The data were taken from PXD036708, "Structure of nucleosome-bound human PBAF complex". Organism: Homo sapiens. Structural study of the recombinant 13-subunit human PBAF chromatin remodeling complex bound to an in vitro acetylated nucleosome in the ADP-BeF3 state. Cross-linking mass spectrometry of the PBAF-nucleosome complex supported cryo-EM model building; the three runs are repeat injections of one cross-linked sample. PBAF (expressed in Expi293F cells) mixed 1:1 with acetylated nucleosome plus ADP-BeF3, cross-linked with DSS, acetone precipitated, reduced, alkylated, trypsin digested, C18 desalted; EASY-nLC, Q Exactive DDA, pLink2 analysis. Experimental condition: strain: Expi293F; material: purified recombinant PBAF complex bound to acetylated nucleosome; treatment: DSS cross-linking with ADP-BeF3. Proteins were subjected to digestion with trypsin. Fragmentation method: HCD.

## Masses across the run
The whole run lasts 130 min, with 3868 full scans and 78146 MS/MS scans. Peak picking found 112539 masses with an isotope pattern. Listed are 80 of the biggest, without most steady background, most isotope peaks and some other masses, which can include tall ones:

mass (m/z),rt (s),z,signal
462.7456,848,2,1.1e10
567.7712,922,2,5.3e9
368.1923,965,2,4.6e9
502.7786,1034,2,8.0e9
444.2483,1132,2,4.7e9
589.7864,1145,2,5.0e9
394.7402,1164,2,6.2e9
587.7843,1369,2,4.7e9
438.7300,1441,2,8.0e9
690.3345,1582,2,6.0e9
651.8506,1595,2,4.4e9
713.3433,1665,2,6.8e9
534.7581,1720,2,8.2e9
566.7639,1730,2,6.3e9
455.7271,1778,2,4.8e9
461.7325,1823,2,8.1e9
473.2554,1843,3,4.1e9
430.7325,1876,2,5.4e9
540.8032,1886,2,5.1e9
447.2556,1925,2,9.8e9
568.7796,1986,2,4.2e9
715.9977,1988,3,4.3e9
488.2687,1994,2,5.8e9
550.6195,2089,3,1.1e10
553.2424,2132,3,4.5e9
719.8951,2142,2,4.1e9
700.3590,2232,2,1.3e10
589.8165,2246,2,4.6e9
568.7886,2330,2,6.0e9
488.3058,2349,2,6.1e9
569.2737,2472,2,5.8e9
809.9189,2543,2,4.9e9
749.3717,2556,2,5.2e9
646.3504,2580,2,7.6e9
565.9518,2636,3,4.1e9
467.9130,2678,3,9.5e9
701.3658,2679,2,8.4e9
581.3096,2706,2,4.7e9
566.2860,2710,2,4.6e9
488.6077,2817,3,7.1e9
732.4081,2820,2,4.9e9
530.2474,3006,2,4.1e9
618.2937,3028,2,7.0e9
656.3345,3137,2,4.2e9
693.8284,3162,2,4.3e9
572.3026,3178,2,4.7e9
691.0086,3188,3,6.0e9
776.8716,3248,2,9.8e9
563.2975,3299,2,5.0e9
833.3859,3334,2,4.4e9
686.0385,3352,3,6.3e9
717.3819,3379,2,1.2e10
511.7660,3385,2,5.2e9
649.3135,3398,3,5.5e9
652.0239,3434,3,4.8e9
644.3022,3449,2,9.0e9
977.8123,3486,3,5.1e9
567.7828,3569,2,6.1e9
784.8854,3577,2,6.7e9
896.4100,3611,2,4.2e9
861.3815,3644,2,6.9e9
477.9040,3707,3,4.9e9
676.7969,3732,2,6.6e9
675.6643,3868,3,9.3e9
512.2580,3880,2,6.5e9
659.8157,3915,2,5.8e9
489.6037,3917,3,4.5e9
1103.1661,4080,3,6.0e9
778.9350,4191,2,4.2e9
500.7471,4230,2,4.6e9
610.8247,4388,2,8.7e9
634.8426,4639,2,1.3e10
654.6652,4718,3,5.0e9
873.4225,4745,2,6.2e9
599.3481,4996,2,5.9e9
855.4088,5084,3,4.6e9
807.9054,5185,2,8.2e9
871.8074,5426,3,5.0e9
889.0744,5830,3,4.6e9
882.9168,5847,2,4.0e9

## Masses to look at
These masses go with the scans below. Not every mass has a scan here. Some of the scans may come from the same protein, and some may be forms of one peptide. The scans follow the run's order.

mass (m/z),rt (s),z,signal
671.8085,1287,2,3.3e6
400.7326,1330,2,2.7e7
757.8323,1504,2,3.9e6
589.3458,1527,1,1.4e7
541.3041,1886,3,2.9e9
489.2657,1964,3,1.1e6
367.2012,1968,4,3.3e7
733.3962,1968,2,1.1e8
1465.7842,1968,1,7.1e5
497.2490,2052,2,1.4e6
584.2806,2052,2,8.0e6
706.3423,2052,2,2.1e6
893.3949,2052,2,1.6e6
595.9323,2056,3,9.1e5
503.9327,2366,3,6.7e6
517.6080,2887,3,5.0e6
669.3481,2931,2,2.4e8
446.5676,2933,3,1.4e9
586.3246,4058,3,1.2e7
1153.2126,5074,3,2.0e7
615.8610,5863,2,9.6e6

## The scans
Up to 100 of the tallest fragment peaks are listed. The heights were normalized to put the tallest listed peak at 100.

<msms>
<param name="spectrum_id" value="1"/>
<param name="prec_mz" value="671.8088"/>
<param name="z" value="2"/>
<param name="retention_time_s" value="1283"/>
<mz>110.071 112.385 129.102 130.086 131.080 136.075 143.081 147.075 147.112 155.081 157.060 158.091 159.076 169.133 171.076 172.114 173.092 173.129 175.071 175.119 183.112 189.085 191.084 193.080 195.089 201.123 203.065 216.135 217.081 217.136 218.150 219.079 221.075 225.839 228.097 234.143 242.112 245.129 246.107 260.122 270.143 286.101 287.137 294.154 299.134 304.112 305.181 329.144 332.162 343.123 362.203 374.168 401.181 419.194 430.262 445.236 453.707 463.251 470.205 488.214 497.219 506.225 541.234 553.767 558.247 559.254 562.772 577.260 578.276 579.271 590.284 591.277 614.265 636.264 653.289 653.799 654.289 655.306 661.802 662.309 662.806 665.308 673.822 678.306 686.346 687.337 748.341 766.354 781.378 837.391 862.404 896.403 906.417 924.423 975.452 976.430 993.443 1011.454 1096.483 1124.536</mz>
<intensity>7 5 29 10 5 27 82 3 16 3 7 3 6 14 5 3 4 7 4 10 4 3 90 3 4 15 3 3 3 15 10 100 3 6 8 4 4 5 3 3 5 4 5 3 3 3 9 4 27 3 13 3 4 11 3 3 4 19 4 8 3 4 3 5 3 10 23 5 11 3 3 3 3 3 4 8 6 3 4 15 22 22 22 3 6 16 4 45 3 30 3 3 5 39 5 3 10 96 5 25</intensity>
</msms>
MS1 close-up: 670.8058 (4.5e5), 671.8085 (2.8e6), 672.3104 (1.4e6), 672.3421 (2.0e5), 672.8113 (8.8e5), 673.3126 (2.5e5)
Annotation: 147.112 y(1)+, 218.150 y(2)+, 305.181 y(3)+, 362.203 y(4)+, 463.251 y(5)+, 578.276 y(6)+, 665.308 y(7)+, 766.354 y(8)+, 837.391 y(9)+, 924.423 y(10)+, 1011.454 y(11)+, 1124.536 y(12)+, 562.772 y(12)++, 219.079 b(2)+, 332.162 b(3)+, 419.194 b(4)+, 506.225 b(5)+, 577.260 b(6)+, 678.306 b(7)+, 129.102 y(1)-H2O+, 130.086 y(1)-NH3+, 201.123 y(2)-NH3+, 445.236 y(5)-H2O+, 748.341 y(8)-H2O+, 906.417 y(10)-H2O+, 453.707 y(10)-H2O++, 993.443 y(11)-H2O+, 553.767 y(12)-H2O++, 401.181 b(4)-H2O+, 488.214 b(5)-H2O+, 559.254 b(6)-H2O+, 191.084 a(2)+, 662.806 precursor-H2O++, 131.080 internal-SA-CO, 147.075 internal-SS-CO, 155.081 internal-AT-H2O, 157.060 internal-SS-H2O, 159.076 internal-SA, 171.076 internal-TS-H2O, 173.092 internal-AT, 175.071 internal-SS, 189.085 internal-TS, 203.065 internal-SD, 217.081 internal-DT, 217.136 internal-MI-CO, 228.097 internal-SSA-H2O, 242.112 internal-SAT-H2O, 245.129 internal-MI, 246.107 internal-SSA, 260.122 internal-SAT, 286.101 internal-TSD-H2O, 304.112 internal-TSD
Candidate sequences:
1) SMISSATSDTGSAK 99%
From: Protein polybromo-1 (PBRM1, Q86U86)

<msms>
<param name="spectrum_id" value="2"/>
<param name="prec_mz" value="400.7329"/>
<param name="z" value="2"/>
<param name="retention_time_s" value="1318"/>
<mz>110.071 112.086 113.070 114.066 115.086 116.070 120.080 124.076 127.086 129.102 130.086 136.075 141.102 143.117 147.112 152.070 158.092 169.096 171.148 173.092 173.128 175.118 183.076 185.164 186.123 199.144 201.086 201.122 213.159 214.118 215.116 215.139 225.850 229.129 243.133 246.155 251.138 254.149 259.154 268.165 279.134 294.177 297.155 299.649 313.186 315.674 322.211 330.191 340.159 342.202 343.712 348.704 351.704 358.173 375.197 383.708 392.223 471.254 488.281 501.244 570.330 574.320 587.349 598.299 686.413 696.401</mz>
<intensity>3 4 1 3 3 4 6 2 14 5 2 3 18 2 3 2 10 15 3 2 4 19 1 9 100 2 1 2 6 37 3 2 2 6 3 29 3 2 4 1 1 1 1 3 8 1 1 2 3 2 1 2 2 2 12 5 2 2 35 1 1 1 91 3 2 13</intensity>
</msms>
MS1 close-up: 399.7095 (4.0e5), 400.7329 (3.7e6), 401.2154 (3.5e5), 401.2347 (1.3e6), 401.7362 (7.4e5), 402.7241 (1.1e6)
Annotation: 175.118 y(1)+, 246.155 y(2)+, 375.197 y(3)+, 488.281 y(4)+, 587.349 y(5)+, 294.177 y(5)++, 686.413 y(6)+, 343.712 y(6)++, 214.118 b(2)+, 313.186 b(3)+, 158.092 y(1)-NH3+, 229.129 y(2)-NH3+, 358.173 y(3)-NH3+, 471.254 y(4)-NH3+, 186.123 a(2)+, 392.223 precursor-NH3++, 171.148 internal-VV-CO, 173.092 internal-EA-CO, 183.076 internal-EA-H2O, 185.164 internal-VL-CO, 199.144 internal-VV, 201.086 internal-EA, 213.159 internal-VL, 215.139 internal-LE-CO, 243.133 internal-LE, 342.202 internal-VLE, 112.086 R-NH3 immonium
Candidate sequences:
1) NVVLEAR 99%
From: Protein polybromo-1 (PBRM1, Q86U86)

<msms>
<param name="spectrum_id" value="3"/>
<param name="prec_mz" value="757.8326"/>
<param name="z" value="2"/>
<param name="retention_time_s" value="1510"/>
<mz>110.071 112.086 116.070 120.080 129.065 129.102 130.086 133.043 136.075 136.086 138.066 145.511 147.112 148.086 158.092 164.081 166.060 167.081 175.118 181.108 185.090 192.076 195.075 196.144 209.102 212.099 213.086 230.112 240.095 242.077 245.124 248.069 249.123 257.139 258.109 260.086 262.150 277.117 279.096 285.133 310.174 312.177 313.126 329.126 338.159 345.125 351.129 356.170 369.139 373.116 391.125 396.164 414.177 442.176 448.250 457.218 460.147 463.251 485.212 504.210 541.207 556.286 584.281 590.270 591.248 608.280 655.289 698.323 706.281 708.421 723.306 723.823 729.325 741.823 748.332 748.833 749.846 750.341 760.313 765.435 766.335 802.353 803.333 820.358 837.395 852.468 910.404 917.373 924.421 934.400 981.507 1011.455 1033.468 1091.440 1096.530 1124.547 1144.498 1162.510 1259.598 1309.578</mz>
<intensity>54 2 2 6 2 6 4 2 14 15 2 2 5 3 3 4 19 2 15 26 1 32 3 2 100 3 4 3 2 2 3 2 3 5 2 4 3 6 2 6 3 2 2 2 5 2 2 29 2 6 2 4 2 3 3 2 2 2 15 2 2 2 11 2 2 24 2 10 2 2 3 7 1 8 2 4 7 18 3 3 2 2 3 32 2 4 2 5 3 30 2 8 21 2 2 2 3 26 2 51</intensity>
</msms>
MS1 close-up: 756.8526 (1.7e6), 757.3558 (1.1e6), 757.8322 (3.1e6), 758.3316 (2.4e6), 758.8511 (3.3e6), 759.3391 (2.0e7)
Against scan 1, the neutral mass is about 172.05 Da heavier. Shared peaks include scan 1's y(1)+, y(5)+, y(9)+, y(10)+, y(11)+ and y(12)+. Moved by the same mass: that scan's b(2)+ to 391.125 (b(4)+ here), b(3)+ to 504.210 (b(5)+ here), b(4)+ to 591.248 (b(6)+ here).
Annotation: 147.112 y(1)+, 463.251 y(5)+, 837.395 y(9)+, 924.421 y(10)+, 1011.455 y(11)+, 1124.547 y(12)+, 729.325 y(15)++, 260.086 b(3)+, 391.125 b(4)+, 504.210 b(5)+, 591.248 b(6)+, 129.102 y(1)-H2O+, 130.086 y(1)-NH3+, 820.358 y(9)-NH3+, 242.077 b(3)-H2O+, 373.116 b(4)-H2O+, 748.833 precursor-H2O++
Candidate sequences:
1) GDSMISSATSDTGSAK 90%
From: Protein polybromo-1 (PBRM1, Q86U86)

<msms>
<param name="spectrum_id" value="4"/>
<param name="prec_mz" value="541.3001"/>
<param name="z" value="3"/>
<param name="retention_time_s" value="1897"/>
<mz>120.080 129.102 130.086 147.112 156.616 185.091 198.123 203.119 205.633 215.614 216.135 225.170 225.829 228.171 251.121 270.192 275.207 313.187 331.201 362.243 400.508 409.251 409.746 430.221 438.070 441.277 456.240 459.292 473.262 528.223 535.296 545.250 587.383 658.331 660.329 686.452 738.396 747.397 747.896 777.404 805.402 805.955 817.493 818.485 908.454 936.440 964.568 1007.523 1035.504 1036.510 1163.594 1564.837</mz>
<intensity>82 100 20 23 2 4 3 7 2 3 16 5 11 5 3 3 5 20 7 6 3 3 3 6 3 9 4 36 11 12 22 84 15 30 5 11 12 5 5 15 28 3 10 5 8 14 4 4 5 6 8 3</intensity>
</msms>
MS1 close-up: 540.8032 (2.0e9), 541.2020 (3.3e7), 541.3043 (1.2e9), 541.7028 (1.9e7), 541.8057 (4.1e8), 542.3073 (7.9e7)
Annotation: 147.112 y(1)+, 275.207 y(2)+, 362.243 y(3)+, 459.292 y(4)+, 587.383 y(5)+, 686.452 y(6)+, 817.493 y(7)+, 409.251 y(7)++, 964.568 y(8)+, 270.192 b(2)+, 430.221 b(3)+, 215.614 b(3)++, 545.250 b(4)+, 658.331 b(5)+, 805.402 b(6)+, 936.440 b(7)+, 1035.504 b(8)+, 1163.594 b(9)+, 738.396 b(12)++, 129.102 y(1)-H2O+, 130.086 y(1)-NH3+, 441.277 y(4)-H2O+, 528.223 b(4)-NH3+, 777.404 a(6)+, 535.296 precursor-H2O+++, 185.091 internal-PS, 198.123 internal-SK-H2O, 216.135 internal-SK, 228.171 internal-VK, 313.187 internal-KPS, 120.080 F immonium, 1036.510 b(8)+ isotope
Candidate sequences:
1) RLC[Carbamidomethyl]DLFMVKPSKK 99%
From: Protein polybromo-1 (PBRM1, Q86U86)

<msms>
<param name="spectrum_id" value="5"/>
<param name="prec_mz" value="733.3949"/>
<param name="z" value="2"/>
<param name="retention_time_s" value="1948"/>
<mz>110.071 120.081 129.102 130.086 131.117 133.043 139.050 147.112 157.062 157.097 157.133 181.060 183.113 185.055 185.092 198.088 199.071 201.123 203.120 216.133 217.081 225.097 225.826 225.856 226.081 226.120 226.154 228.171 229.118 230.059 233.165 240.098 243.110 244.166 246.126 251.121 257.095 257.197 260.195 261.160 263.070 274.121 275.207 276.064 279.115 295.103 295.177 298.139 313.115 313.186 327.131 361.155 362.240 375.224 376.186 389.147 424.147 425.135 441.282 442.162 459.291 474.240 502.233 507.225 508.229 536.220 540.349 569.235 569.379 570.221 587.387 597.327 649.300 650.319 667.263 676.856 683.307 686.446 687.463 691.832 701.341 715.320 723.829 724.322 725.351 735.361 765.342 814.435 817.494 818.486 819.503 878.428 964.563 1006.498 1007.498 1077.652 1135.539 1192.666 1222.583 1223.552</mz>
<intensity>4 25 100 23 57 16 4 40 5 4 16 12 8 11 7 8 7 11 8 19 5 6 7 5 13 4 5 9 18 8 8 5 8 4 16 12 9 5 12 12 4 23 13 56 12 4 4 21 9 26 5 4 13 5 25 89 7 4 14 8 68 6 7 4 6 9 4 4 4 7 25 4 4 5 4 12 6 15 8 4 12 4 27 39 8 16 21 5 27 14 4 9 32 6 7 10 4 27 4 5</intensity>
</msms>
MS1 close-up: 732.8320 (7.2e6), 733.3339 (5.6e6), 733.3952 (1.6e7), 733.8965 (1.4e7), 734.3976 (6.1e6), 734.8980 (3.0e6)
Compared with scan 4, this peptide measures about 156.10 Da lighter. The peaks in common include that scan's y(1)+, y(2)+, y(3)+, y(4)+, y(5)+, y(6)+, y(7)+ and y(8)+. Shifted by that mass: that scan's b(3)+ to 274.121 (b(2)+ here), b(4)+ to 389.147 (b(3)+ here), b(5)+ to 502.233 (b(4)+ here), b(6)+ to 649.300 (b(5)+ here), b(9)+ to 1007.498 (b(8)+ here).
Annotation: 147.112 y(1)+, 275.207 y(2)+, 362.240 y(3)+, 459.291 y(4)+, 587.387 y(5)+, 686.446 y(6)+, 817.494 y(7)+, 964.563 y(8)+, 1077.652 y(9)+, 1192.666 y(10)+, 676.856 y(11)++, 274.121 b(2)+, 389.147 b(3)+, 502.233 b(4)+, 649.300 b(5)+, 1007.498 b(8)+, 129.102 y(1)-H2O+, 130.086 y(1)-NH3+, 257.197 y(2)-H2O+, 441.282 y(4)-H2O+, 569.379 y(5)-H2O+, 246.126 a(2)+, 361.155 a(3)+, 474.240 a(4)+, 295.177 internal-KPS-H2O, 313.186 internal-KPS, 376.186 internal-DLF, 507.225 internal-DLFM, 536.220 internal-C[Carbamidomethyl]DLF, 120.081 F immonium, 133.043 C(cam) immonium
Candidate sequences:
1) LC[Carbamidomethyl]DLFMVKPSKK 99%
From: Protein polybromo-1 (PBRM1, Q86U86)
Likely co-fragmented peptide: QNSEQIDM[Oxidation]QDIK (2+, m/z 732.83): 243.110 b(2)+, 260.195 y(2)+, 375.224 y(3)+, 650.319 y(5)+, 765.342 y(6)+, 878.428 y(7)+

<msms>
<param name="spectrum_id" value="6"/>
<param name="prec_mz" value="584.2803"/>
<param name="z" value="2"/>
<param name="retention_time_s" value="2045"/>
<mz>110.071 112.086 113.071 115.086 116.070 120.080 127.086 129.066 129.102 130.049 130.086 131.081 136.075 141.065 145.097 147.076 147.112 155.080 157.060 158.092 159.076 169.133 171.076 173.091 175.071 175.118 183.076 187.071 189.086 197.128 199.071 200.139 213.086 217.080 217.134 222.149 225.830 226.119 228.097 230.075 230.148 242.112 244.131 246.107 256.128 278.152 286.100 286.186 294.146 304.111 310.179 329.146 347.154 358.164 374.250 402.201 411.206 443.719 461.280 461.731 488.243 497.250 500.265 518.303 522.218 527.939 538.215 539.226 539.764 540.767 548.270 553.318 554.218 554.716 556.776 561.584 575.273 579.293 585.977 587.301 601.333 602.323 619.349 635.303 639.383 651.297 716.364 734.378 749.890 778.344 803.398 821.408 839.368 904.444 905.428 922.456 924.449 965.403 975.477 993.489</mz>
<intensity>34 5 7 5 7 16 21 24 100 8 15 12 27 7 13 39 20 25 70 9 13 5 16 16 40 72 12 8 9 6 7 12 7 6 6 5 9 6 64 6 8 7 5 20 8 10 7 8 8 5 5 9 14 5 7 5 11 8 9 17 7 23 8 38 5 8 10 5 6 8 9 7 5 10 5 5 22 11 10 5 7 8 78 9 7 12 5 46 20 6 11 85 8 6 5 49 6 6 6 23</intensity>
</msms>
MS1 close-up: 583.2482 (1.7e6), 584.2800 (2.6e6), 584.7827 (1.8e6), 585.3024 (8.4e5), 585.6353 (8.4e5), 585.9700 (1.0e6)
Annotation: 175.118 y(1)+, 374.250 y(3)+, 461.280 y(4)+, 518.303 y(5)+, 619.349 y(6)+, 310.179 y(6)++, 734.378 y(7)+, 821.408 y(8)+, 411.206 y(8)++, 922.456 y(9)+, 461.731 y(9)++, 993.489 y(10)+, 497.250 y(10)++, 540.767 y(11)++, 175.071 b(2)+, 246.107 b(3)+, 347.154 b(4)+, 158.092 y(1)-NH3+, 286.186 y(2)-NH3+, 601.333 y(6)-H2O+, 602.323 y(6)-NH3+, 716.364 y(7)-H2O+, 803.398 y(8)-H2O+, 402.201 y(8)-H2O++, 904.444 y(9)-H2O+, 905.428 y(9)-NH3+, 975.477 y(10)-H2O+, 488.243 y(10)-H2O++, 157.060 b(2)-H2O+, 228.097 b(3)-H2O+, 329.146 b(4)-H2O+, 147.076 a(2)+, 575.273 precursor-H2O++, 131.081 internal-SA-CO, 141.065 internal-SA-H2O, 145.097 internal-AT-CO, 155.080 internal-AT-H2O, 159.076 internal-SA, 171.076 internal-TS-H2O, 173.091 internal-AT, 189.086 internal-TS, 199.071 internal-DT-H2O, 200.139 internal-AK, 217.080 internal-DT, 286.100 internal-TSD-H2O, 304.111 internal-TSD, 112.086 R-NH3 immonium
Candidate sequences:
1) SSATSDTGSAKR 99%
From: Protein polybromo-1 (PBRM1, Q86U86)

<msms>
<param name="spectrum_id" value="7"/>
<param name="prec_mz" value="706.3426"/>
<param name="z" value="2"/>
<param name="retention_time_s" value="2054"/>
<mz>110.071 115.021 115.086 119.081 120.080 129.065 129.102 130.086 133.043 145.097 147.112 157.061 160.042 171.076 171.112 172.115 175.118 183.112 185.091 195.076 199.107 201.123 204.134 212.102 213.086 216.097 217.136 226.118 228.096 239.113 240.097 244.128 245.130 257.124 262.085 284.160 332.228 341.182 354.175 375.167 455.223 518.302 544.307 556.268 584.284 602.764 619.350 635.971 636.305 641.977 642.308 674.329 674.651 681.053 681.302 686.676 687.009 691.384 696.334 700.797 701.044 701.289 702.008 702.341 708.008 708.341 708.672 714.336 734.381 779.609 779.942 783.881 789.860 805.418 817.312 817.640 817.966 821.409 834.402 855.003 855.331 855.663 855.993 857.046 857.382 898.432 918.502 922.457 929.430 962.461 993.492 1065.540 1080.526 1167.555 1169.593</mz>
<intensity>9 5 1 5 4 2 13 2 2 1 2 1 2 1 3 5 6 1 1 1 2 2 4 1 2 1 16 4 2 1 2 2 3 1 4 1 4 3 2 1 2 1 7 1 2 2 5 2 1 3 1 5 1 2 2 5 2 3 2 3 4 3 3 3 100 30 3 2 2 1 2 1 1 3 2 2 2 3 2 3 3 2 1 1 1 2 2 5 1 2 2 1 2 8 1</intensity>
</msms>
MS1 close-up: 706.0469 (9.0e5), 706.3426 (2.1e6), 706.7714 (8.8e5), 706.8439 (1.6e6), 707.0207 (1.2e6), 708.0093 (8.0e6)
Relative to scan 6, the neutral mass is about 244.12 Da heavier. The two peak together, so the shorter may have broken off the longer in the ion source. Shared peaks include scan 6's y(1)+, y(5)+, y(6)+, y(7)+, y(8)+, y(9)+ and y(10)+.
Annotation: 175.118 y(1)+, 518.302 y(5)+, 619.350 y(6)+, 734.381 y(7)+, 821.409 y(8)+, 922.457 y(9)+, 993.492 y(10)+, 1080.526 y(11)+, 1167.555 y(12)+, 584.284 y(12)++, 245.130 b(2)+, 217.136 a(2)+
Candidate sequences:
1) MISSATSDTGSAKR 90%
From: Protein polybromo-1 (PBRM1, Q86U86)

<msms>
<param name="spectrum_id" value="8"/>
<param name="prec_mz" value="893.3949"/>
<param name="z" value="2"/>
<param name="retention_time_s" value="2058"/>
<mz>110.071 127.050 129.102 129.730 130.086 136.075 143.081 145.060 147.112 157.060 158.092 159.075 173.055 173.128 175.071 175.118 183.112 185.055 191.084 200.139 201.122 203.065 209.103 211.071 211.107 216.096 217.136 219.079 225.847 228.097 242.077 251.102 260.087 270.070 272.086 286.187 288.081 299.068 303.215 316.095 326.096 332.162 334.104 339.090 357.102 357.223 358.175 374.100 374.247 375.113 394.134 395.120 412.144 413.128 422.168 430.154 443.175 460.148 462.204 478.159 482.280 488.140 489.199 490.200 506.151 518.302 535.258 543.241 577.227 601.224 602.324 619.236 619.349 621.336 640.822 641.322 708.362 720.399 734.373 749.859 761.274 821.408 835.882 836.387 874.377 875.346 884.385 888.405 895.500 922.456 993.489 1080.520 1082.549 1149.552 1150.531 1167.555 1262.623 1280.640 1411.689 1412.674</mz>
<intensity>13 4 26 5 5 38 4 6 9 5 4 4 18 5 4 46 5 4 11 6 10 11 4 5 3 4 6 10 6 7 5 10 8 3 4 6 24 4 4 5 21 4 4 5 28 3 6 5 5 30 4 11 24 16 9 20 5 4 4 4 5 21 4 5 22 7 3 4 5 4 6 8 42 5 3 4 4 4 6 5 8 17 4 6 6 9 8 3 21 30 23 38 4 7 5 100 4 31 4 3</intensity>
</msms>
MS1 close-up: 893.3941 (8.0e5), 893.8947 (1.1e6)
Against scan 7, this peptide measures about 374.10 Da heavier. The two peak together, so the shorter may have broken off the longer in the ion source. The peaks in common include that scan's y(5)+, y(6)+, y(7)+, y(8)+, y(9)+, y(10)+, y(11)+ and y(12)+. Shifted by that mass: that scan's b(2)+ to 619.236 (b(6)+ here).
Annotation: 175.118 y(1)+, 303.215 y(2)+, 374.247 y(3)+, 518.302 y(5)+, 619.349 y(6)+, 734.373 y(7)+, 821.408 y(8)+, 922.456 y(9)+, 993.489 y(10)+, 1080.520 y(11)+, 1167.555 y(12)+, 1280.640 y(13)+, 640.822 y(13)++, 1411.689 y(14)+, 749.859 y(15)++, 835.882 y(17)++, 173.055 b(2)+, 288.081 b(3)+, 375.113 b(4)+, 506.151 b(5)+, 619.236 b(6)+, 158.092 y(1)-NH3+, 286.187 y(2)-NH3+, 357.223 y(3)-NH3+, 602.324 y(6)-NH3+, 1149.552 y(12)-H2O+, 1150.531 y(12)-NH3+, 1262.623 y(13)-H2O+, 270.070 b(3)-H2O+, 357.102 b(4)-H2O+, 488.140 b(5)-H2O+, 601.224 b(6)-H2O+, 145.060 a(2)+, 260.087 a(3)+, 478.159 a(5)+, 884.385 precursor-H2O++, 157.060 internal-SS-H2O, 159.075 internal-SA, 173.128 internal-IS-CO, 175.071 internal-SS, 183.112 internal-IS-H2O, 185.055 internal-DS-H2O, 191.084 internal-SM-CO, 200.139 internal-AK, 201.122 internal-IS, 203.065 internal-DS, 216.096 internal-GSA, 219.079 internal-SM, 316.095 internal-DSM-H2O, 332.162 internal-SMI, 334.104 internal-DSM, 641.322 y(13)++ isotope, 836.387 y(17)++ isotope
Candidate sequences:
1) DGDSMISSATSDTGSAKR 99%
From: Protein polybromo-1 (PBRM1, Q86U86)

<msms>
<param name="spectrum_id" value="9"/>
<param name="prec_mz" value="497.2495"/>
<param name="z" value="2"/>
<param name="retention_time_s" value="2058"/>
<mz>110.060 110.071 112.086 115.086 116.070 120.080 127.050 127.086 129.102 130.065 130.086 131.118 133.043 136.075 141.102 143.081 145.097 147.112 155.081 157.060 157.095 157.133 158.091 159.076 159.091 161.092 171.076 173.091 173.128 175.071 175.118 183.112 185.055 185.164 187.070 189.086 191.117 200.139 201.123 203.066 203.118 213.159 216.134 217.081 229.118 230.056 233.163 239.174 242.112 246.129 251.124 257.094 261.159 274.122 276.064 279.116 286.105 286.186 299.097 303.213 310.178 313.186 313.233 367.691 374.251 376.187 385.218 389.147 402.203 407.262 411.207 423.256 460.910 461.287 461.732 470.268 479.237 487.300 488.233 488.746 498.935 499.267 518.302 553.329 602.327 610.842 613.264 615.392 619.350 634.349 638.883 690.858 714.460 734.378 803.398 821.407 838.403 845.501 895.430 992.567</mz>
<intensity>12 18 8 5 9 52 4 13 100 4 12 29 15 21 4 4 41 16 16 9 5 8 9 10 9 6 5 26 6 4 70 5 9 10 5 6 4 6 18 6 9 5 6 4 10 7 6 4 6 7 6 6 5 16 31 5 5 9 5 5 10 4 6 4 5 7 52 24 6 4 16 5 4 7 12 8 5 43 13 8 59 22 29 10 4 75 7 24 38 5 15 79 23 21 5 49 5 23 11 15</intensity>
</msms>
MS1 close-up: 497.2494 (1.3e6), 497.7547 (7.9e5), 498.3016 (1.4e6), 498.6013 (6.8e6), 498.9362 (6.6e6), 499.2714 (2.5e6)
Compared with scan 6, the neutral mass is about 174.06 Da lighter. The two peak together, so the shorter may have broken off the longer in the ion source. The peaks in common include scan 6's y(3)+, y(5)+, y(6)+, y(6)++, y(7)+, y(8)+, y(8)++ and y(9)++. Shifted by that mass: scan 6's b(4)+ to 173.091 (b(2)+ here).
Annotation: 175.118 y(1)+, 303.213 y(2)+, 374.251 y(3)+, 518.302 y(5)+, 619.350 y(6)+, 310.178 y(6)++, 734.378 y(7)+, 367.691 y(7)++, 821.407 y(8)+, 411.207 y(8)++, 461.732 y(9)++, 173.091 b(2)+, 158.091 y(1)-NH3+, 286.186 y(2)-NH3+, 602.327 y(6)-NH3+, 803.398 y(8)-H2O+, 402.203 y(8)-H2O++, 155.081 b(2)-H2O+, 242.112 b(3)-H2O+, 145.097 a(2)+, 112.086 R-NH3 immonium
Candidate sequences:
1) ATSDTGSAKR 99%
From: Protein polybromo-1 (PBRM1, Q86U86)

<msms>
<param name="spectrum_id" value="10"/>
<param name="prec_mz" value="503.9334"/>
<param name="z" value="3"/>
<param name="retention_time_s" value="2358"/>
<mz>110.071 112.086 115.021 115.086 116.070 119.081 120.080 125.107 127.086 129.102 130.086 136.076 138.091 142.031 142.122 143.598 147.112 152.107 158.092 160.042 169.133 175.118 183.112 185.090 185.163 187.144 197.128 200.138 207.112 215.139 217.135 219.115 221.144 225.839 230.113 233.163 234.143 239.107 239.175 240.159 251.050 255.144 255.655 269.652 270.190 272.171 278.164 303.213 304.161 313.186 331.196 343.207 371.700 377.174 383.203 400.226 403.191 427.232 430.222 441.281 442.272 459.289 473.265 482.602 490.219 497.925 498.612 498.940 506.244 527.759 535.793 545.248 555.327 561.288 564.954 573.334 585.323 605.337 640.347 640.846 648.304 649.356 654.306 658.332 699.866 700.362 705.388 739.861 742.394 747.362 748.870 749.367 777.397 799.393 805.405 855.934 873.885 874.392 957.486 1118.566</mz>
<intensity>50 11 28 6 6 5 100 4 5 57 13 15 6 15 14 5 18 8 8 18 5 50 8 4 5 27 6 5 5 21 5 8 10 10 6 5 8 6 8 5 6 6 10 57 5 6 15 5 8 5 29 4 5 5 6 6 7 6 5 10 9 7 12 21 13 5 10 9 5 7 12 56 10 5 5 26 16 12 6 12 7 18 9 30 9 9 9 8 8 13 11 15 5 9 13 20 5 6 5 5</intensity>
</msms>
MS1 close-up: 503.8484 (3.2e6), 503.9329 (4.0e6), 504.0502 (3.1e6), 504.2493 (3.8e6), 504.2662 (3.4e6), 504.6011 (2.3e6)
Against scan 4, this peptide measures about 112.10 Da lighter. Recurring here: that scan's b(2)+, b(3)+, b(4)+, b(5)+, b(6)+ and y(1)+. Shifted by that mass: that scan's y(7)+ to 705.388 (y(6)+ here).
Annotation: 147.112 y(1)+, 234.143 y(2)+, 331.196 y(3)+, 459.289 y(4)+, 705.388 y(6)+, 270.190 b(2)+, 430.222 b(3)+, 545.248 b(4)+, 658.332 b(5)+, 805.405 b(6)+, 129.102 y(1)-H2O+, 130.086 y(1)-NH3+, 313.186 y(3)-H2O+, 441.281 y(4)-H2O+, 221.144 y(4)-H2O++, 127.086 b(2)-NH3++, 482.602 precursor-CH4SO+++, 497.925 precursor-H2O+++, 112.086 R-NH3 immonium, 120.080 F immonium
Candidate sequences:
1) RLC[Carbamidomethyl]DLFM[Oxidation]VKPSK 99%
From: Protein polybromo-1 (PBRM1, Q86U86)
Likely co-fragmented peptide: LTQVLNTHYVAPR (3+, m/z 504.61): 175.118 y(1)+, 215.139 b(2)+, 272.171 y(2)+, 343.207 y(3)+, 605.337 y(5)+, 742.394 y(6)+, 957.486 y(8)+

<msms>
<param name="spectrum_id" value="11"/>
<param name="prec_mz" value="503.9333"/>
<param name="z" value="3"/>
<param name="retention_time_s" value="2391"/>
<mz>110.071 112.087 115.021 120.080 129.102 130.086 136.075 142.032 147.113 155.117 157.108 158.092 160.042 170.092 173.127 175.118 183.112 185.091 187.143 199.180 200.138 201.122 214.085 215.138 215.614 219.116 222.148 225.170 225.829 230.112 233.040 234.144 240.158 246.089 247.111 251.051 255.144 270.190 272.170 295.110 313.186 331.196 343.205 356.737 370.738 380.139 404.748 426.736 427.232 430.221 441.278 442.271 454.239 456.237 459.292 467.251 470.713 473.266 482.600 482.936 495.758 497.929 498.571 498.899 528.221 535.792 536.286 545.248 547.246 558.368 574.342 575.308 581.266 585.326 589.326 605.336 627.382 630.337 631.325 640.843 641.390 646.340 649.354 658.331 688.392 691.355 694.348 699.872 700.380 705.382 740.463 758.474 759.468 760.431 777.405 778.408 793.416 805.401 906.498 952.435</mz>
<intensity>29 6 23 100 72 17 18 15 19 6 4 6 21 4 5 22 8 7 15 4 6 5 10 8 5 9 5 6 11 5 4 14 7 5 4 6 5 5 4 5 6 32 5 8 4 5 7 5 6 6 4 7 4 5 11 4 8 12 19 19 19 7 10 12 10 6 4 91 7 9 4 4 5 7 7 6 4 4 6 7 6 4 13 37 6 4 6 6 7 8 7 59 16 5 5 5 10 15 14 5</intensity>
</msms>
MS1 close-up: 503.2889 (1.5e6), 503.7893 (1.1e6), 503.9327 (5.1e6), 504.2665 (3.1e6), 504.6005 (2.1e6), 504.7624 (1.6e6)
Same precursor as scan 10. Recurring here: scan 10's b(3)+, b(4)+, b(5)+, b(6)+, y(1)+, y(2)+, y(3)+ and y(4)+.
Annotation: 147.113 y(1)+, 234.144 y(2)+, 331.196 y(3)+, 459.292 y(4)+, 426.736 y(7)++, 270.190 b(2)+, 430.221 b(3)+, 215.614 b(3)++, 545.248 b(4)+, 658.331 b(5)+, 805.401 b(6)+, 952.435 b(7)+, 129.102 y(1)-H2O+, 130.086 y(1)-NH3+, 313.186 y(3)-H2O+, 441.278 y(4)-H2O+, 528.221 b(4)-NH3+, 630.337 a(5)+, 777.405 a(6)+, 482.600 precursor-CH4SO+++, 497.929 precursor-H2O+++, 112.087 R-NH3 immonium, 120.080 F immonium, 482.936 precursor-CH4SO+++ isotope
Candidate sequences:
1) RLC[Carbamidomethyl]DLFM[Oxidation]VKPSK 99%
From: Protein polybromo-1 (PBRM1, Q86U86)

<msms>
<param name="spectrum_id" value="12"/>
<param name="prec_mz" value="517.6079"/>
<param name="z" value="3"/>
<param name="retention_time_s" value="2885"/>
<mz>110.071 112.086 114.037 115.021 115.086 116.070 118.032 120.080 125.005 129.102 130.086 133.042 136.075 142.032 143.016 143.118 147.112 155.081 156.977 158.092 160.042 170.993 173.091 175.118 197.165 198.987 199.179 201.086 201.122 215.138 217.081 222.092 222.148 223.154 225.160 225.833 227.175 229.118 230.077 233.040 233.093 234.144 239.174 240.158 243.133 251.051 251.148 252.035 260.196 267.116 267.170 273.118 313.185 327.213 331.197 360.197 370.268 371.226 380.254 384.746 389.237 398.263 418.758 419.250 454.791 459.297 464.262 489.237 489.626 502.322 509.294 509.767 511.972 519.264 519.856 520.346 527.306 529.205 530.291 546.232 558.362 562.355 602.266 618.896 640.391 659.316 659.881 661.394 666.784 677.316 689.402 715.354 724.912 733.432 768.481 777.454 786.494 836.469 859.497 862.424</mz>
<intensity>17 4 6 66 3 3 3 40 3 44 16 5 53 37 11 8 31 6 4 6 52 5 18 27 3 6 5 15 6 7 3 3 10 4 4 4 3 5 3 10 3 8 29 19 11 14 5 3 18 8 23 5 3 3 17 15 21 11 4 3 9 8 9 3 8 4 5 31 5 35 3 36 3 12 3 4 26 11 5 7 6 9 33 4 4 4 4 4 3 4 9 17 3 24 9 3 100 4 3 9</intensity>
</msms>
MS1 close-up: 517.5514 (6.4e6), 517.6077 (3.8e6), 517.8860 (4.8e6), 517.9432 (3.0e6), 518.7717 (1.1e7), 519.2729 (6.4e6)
Relative to scan 10, this peptide measures about 41.02 Da heavier. The peaks in common include scan 10's y(1)+, y(2)+ and y(3)+.
Annotation: 147.112 y(1)+, 234.144 y(2)+, 331.197 y(3)+, 558.362 y(5)+, 689.402 y(6)+, 836.469 y(7)+, 327.213 b(2)+, 602.266 b(4)+, 715.354 b(5)+, 862.424 b(6)+, 129.102 y(1)-H2O+, 130.086 y(1)-NH3+, 313.185 y(3)-H2O+, 112.086 R-NH3 immonium, 120.080 F immonium, 133.042 C(cam) immonium
Candidate sequences:
1) [Carbamidomethyl]-RLC[Carbamidomethyl]DLFMVKPSK 65%
2) something unlisted 35%
From: Protein polybromo-1 (PBRM1, Q86U86), if the peptide is right

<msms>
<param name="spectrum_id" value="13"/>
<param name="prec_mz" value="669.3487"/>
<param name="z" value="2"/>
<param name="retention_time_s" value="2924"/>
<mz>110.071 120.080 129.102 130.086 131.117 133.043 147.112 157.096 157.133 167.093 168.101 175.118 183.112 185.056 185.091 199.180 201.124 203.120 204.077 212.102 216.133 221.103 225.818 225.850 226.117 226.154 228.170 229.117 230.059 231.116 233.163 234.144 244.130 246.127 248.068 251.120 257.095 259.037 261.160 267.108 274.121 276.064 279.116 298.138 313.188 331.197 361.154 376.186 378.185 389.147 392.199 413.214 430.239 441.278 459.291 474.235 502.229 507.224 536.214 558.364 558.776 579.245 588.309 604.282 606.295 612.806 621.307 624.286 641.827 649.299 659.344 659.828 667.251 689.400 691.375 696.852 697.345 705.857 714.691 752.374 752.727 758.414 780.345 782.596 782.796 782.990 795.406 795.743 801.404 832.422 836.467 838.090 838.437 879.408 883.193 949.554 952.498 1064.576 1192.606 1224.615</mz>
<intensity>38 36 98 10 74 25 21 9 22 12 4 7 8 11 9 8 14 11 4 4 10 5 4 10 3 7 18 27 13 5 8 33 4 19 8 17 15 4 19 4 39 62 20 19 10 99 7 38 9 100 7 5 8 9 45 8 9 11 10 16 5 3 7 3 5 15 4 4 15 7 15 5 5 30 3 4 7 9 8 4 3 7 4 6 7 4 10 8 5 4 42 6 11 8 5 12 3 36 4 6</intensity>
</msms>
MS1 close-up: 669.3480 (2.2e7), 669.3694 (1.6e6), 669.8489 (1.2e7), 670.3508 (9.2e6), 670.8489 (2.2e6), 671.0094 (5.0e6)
Relative to scan 5, the neutral mass is about 128.09 Da lighter. Shared peaks include scan 5's b(2)+, b(3)+, b(4)+, b(5)+ and y(1)+. Moved by the same mass: scan 5's b(8)+ to 879.408 (b(7)+ here), y(3)+ to 234.144 (y(2)+ here), y(4)+ to 331.197 (y(3)+ here), y(5)+ to 459.291 (y(4)+ here), y(6)+ to 558.364 (y(5)+ here).
Annotation: 147.112 y(1)+, 234.144 y(2)+, 331.197 y(3)+, 459.291 y(4)+, 558.364 y(5)+, 689.400 y(6)+, 836.467 y(7)+, 949.554 y(8)+, 1064.576 y(9)+, 1224.615 y(10)+, 612.806 y(10)++, 274.121 b(2)+, 389.147 b(3)+, 502.229 b(4)+, 649.299 b(5)+, 780.345 b(6)+, 879.408 b(7)+, 129.102 y(1)-H2O+, 130.086 y(1)-NH3+, 216.133 y(2)-H2O+, 313.188 y(3)-H2O+, 441.278 y(4)-H2O+, 246.127 a(2)+, 361.154 a(3)+, 474.235 a(4)+, 621.307 a(5)+, 157.096 internal-PS-CO, 185.091 internal-PS, 201.124 internal-DL-CO, 203.120 internal-MV-CO, 226.154 internal-KP, 228.170 internal-VK, 229.117 internal-DL, 231.116 internal-MV, 233.163 internal-LF-CO, 248.068 internal-C[Carbamidomethyl]D-CO, 251.120 internal-FM-CO, 261.160 internal-LF, 276.064 internal-C[Carbamidomethyl]D, 279.116 internal-FM, 376.186 internal-DLF, 378.185 internal-FMV, 392.199 internal-LFM, 507.224 internal-DLFM, 536.214 internal-C[Carbamidomethyl]DLF, 120.080 F immonium, 133.043 C(cam) immonium
Candidate sequences:
1) LC[Carbamidomethyl]DLFMVKPSK 99%
From: Protein polybromo-1 (PBRM1, Q86U86)

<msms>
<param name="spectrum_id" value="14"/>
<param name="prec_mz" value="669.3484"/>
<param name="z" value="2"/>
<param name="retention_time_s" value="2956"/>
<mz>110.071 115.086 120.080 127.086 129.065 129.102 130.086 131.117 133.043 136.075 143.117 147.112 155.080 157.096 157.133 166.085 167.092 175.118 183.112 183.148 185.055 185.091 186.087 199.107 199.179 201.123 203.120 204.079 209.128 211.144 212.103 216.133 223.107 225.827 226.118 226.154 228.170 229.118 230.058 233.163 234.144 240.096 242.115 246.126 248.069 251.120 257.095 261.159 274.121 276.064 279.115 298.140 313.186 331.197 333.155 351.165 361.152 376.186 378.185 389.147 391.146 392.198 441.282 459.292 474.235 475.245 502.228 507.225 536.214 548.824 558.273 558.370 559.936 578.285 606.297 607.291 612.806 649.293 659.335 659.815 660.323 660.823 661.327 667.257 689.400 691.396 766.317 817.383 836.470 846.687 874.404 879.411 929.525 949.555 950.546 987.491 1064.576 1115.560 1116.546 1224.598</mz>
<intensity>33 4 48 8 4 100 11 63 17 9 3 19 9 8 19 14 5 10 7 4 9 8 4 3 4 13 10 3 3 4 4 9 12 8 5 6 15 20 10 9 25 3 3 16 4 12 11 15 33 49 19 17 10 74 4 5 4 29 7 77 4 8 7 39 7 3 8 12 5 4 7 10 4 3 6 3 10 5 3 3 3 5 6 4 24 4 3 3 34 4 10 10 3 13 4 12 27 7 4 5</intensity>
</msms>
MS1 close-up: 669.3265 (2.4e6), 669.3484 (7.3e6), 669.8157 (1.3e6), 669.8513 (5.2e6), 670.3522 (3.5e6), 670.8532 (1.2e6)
The same precursor as scan 13. Shared peaks include scan 13's y(3)+, y(4)+, y(6)+, y(7)+, y(8)+, y(9)+, y(10)+ and y(10)++.
Annotation: 147.112 y(1)+, 234.144 y(2)+, 331.197 y(3)+, 459.292 y(4)+, 689.400 y(6)+, 836.470 y(7)+, 949.555 y(8)+, 1064.576 y(9)+, 1224.598 y(10)+, 612.806 y(10)++, 274.121 b(2)+, 389.147 b(3)+, 502.228 b(4)+, 649.293 b(5)+, 879.411 b(7)+, 129.102 y(1)-H2O+, 130.086 y(1)-NH3+, 216.133 y(2)-H2O+, 313.186 y(3)-H2O+, 441.282 y(4)-H2O+, 246.126 a(2)+, 361.152 a(3)+, 474.235 a(4)+, 376.186 internal-DLF, 378.185 internal-FMV, 392.198 internal-LFM, 507.225 internal-DLFM, 536.214 internal-C[Carbamidomethyl]DLF, 120.080 F immonium, 133.043 C(cam) immonium
Candidate sequences:
1) LC[Carbamidomethyl]DLFMVKPSK 99%
From: Protein polybromo-1 (PBRM1, Q86U86)

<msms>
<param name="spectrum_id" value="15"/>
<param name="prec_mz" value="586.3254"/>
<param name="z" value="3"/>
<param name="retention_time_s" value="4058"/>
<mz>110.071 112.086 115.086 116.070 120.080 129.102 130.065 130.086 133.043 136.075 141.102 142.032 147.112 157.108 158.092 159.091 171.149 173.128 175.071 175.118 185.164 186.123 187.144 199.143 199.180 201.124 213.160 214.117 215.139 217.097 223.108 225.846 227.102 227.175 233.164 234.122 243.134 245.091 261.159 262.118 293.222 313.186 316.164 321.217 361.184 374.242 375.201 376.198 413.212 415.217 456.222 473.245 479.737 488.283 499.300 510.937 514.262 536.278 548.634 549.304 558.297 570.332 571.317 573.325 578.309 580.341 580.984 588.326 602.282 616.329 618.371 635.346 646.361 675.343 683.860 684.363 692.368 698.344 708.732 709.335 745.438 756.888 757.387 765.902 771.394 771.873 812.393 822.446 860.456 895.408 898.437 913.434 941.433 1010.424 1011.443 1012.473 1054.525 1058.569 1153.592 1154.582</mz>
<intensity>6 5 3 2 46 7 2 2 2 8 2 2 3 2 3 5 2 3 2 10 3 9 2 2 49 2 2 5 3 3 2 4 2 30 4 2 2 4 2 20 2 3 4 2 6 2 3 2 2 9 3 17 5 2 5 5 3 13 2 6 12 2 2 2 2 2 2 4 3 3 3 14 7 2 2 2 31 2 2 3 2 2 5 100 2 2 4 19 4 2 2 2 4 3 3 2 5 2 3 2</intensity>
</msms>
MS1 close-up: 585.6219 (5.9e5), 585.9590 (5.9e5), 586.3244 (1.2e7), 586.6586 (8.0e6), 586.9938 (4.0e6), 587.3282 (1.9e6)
Annotation: 175.118 y(1)+, 473.245 y(5)+, 602.282 y(6)+, 415.217 y(8)++, 479.737 y(9)++, 536.278 y(10)++, 635.346 y(12)++, 692.368 y(13)++, 765.902 y(14)++, 510.937 y(14)+++, 822.446 y(15)++, 548.634 y(15)+++, 227.175 b(2)+, 374.242 b(3)+, 488.283 b(4)+, 157.108 y(1)-H2O+, 158.092 y(1)-NH3+, 456.222 y(5)-NH3+, 812.393 y(8)-NH3+, 941.433 y(9)-NH3+, 1054.525 y(10)-NH3+, 1153.592 y(11)-NH3+, 683.860 y(13)-NH3++, 757.387 y(14)-NH3++, 570.332 b(5)-NH3+, 199.180 a(2)+, 171.149 internal-VV-CO, 185.164 internal-VL-CO, 186.123 internal-NV-CO, 199.143 internal-VV, 213.160 internal-VL, 214.117 internal-NV, 215.139 internal-LE-CO, 227.102 internal-EP, 233.164 internal-LF-CO, 234.122 internal-FN-CO, 243.134 internal-LE, 261.159 internal-LF, 262.118 internal-FN, 313.186 internal-NVV, 361.184 internal-FNV, 375.201 internal-LFN, 112.086 R-NH3 immonium, 120.080 F immonium, 684.363 y(13)-NH3++ isotope
Candidate sequences:
1) ILFNVVLEAREPGSGR 99%
From: Protein polybromo-1 (PBRM1, Q86U86)
Likely co-fragmented peptide: RTIQFVDWC[Carbamidomethyl]PTGFK (3+, m/z 585.62): 147.112 y(1)+, 499.300 b(4)+, 549.304 y(5)+, 646.361 b(5)+, 709.335 y(6)+, 745.438 b(6)+, 860.456 b(7)+, 895.408 y(7)+

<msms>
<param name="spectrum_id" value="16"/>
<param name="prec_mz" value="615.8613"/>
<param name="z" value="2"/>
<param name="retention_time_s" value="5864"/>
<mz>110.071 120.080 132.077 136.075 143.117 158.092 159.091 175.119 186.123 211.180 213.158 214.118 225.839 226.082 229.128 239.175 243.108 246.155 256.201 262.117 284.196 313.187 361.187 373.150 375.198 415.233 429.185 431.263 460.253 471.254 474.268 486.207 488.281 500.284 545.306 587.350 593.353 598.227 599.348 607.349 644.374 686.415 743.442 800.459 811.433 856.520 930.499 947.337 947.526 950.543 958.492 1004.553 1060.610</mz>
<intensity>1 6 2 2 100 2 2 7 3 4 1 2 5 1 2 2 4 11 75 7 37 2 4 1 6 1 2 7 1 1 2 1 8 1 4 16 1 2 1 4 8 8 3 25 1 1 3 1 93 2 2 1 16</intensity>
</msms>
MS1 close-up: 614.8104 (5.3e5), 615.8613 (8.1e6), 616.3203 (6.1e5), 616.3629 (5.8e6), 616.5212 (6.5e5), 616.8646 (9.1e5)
Relative to scan 2, this peptide measures about 430.26 Da heavier. The peaks in common include that scan's y(1)+, y(2)+, y(3)+, y(4)+, y(5)+ and y(6)+. Moved by the same mass: that scan's b(2)+ to 644.374 (b(5)+ here), b(3)+ to 743.442 (b(6)+ here).
Annotation: 175.119 y(1)+, 246.155 y(2)+, 375.198 y(3)+, 488.281 y(4)+, 587.350 y(5)+, 686.415 y(6)+, 800.459 y(7)+, 947.526 y(8)+, 474.268 y(8)++, 1060.610 y(9)+, 284.196 b(2)+, 431.263 b(3)+, 545.306 b(4)+, 644.374 b(5)+, 743.442 b(6)+, 856.520 b(7)+, 158.092 y(1)-NH3+, 229.128 y(2)-NH3+, 471.254 y(4)-NH3+, 930.499 y(8)-NH3+, 143.117 a(1)+, 256.201 a(2)+, 607.349 precursor-NH3++, 186.123 internal-NV-CO, 213.158 internal-VL, 214.118 internal-NV, 262.117 internal-FN, 313.187 internal-NVV, 361.187 internal-FNV, 460.253 internal-FNVV, 120.080 F immonium
Candidate sequences:
1) [Carbamidomethyl]-ILFNVVLEAR 85%
2) something unlisted 15%
From: Protein polybromo-1 (PBRM1, Q86U86)

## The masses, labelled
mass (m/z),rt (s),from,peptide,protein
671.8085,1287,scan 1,SMISSATSDTGSAK,PBRM1
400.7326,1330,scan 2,NVVLEAR,PBRM1
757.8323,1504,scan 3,GDSMISSATSDTGSAK,PBRM1
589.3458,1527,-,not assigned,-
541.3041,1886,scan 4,RLC[Carbamidomethyl]DLFMVKPSKK,PBRM1
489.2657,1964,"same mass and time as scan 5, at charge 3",LC[Carbamidomethyl]DLFMVKPSKK,PBRM1
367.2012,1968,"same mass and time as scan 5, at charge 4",LC[Carbamidomethyl]DLFMVKPSKK,PBRM1
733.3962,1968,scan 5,LC[Carbamidomethyl]DLFMVKPSKK,PBRM1
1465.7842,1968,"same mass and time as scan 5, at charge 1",LC[Carbamidomethyl]DLFMVKPSKK,PBRM1
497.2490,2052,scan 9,ATSDTGSAKR,PBRM1
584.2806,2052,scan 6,SSATSDTGSAKR,PBRM1
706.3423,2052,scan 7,MISSATSDTGSAKR,PBRM1
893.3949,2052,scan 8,DGDSMISSATSDTGSAKR,PBRM1
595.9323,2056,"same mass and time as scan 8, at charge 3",DGDSMISSATSDTGSAKR,PBRM1
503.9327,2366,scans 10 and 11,RLC[Carbamidomethyl]DLFM[Oxidation]VKPSK,PBRM1
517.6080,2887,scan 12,[Carbamidomethyl]-RLC[Carbamidomethyl]DLFMVKPSK (uncertain),"PBRM1, if the peptide is right"
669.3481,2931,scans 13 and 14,LC[Carbamidomethyl]DLFMVKPSK,PBRM1
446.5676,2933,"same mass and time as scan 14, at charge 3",LC[Carbamidomethyl]DLFMVKPSK,PBRM1
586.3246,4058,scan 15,ILFNVVLEAREPGSGR,PBRM1
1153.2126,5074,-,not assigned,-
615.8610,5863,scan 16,[Carbamidomethyl]-ILFNVVLEAR,PBRM1

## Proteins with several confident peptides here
- Scans 1, 2, 3, 4, 5, 6, 7, 8, 9, 10, 11, 13, 14, 15 and 16: 13 peptides of Protein polybromo-1 (PBRM1, Q86U86). These scans cover residues 495-512 and 525-553 of its 1689 residues. Scan 12 may belong here too.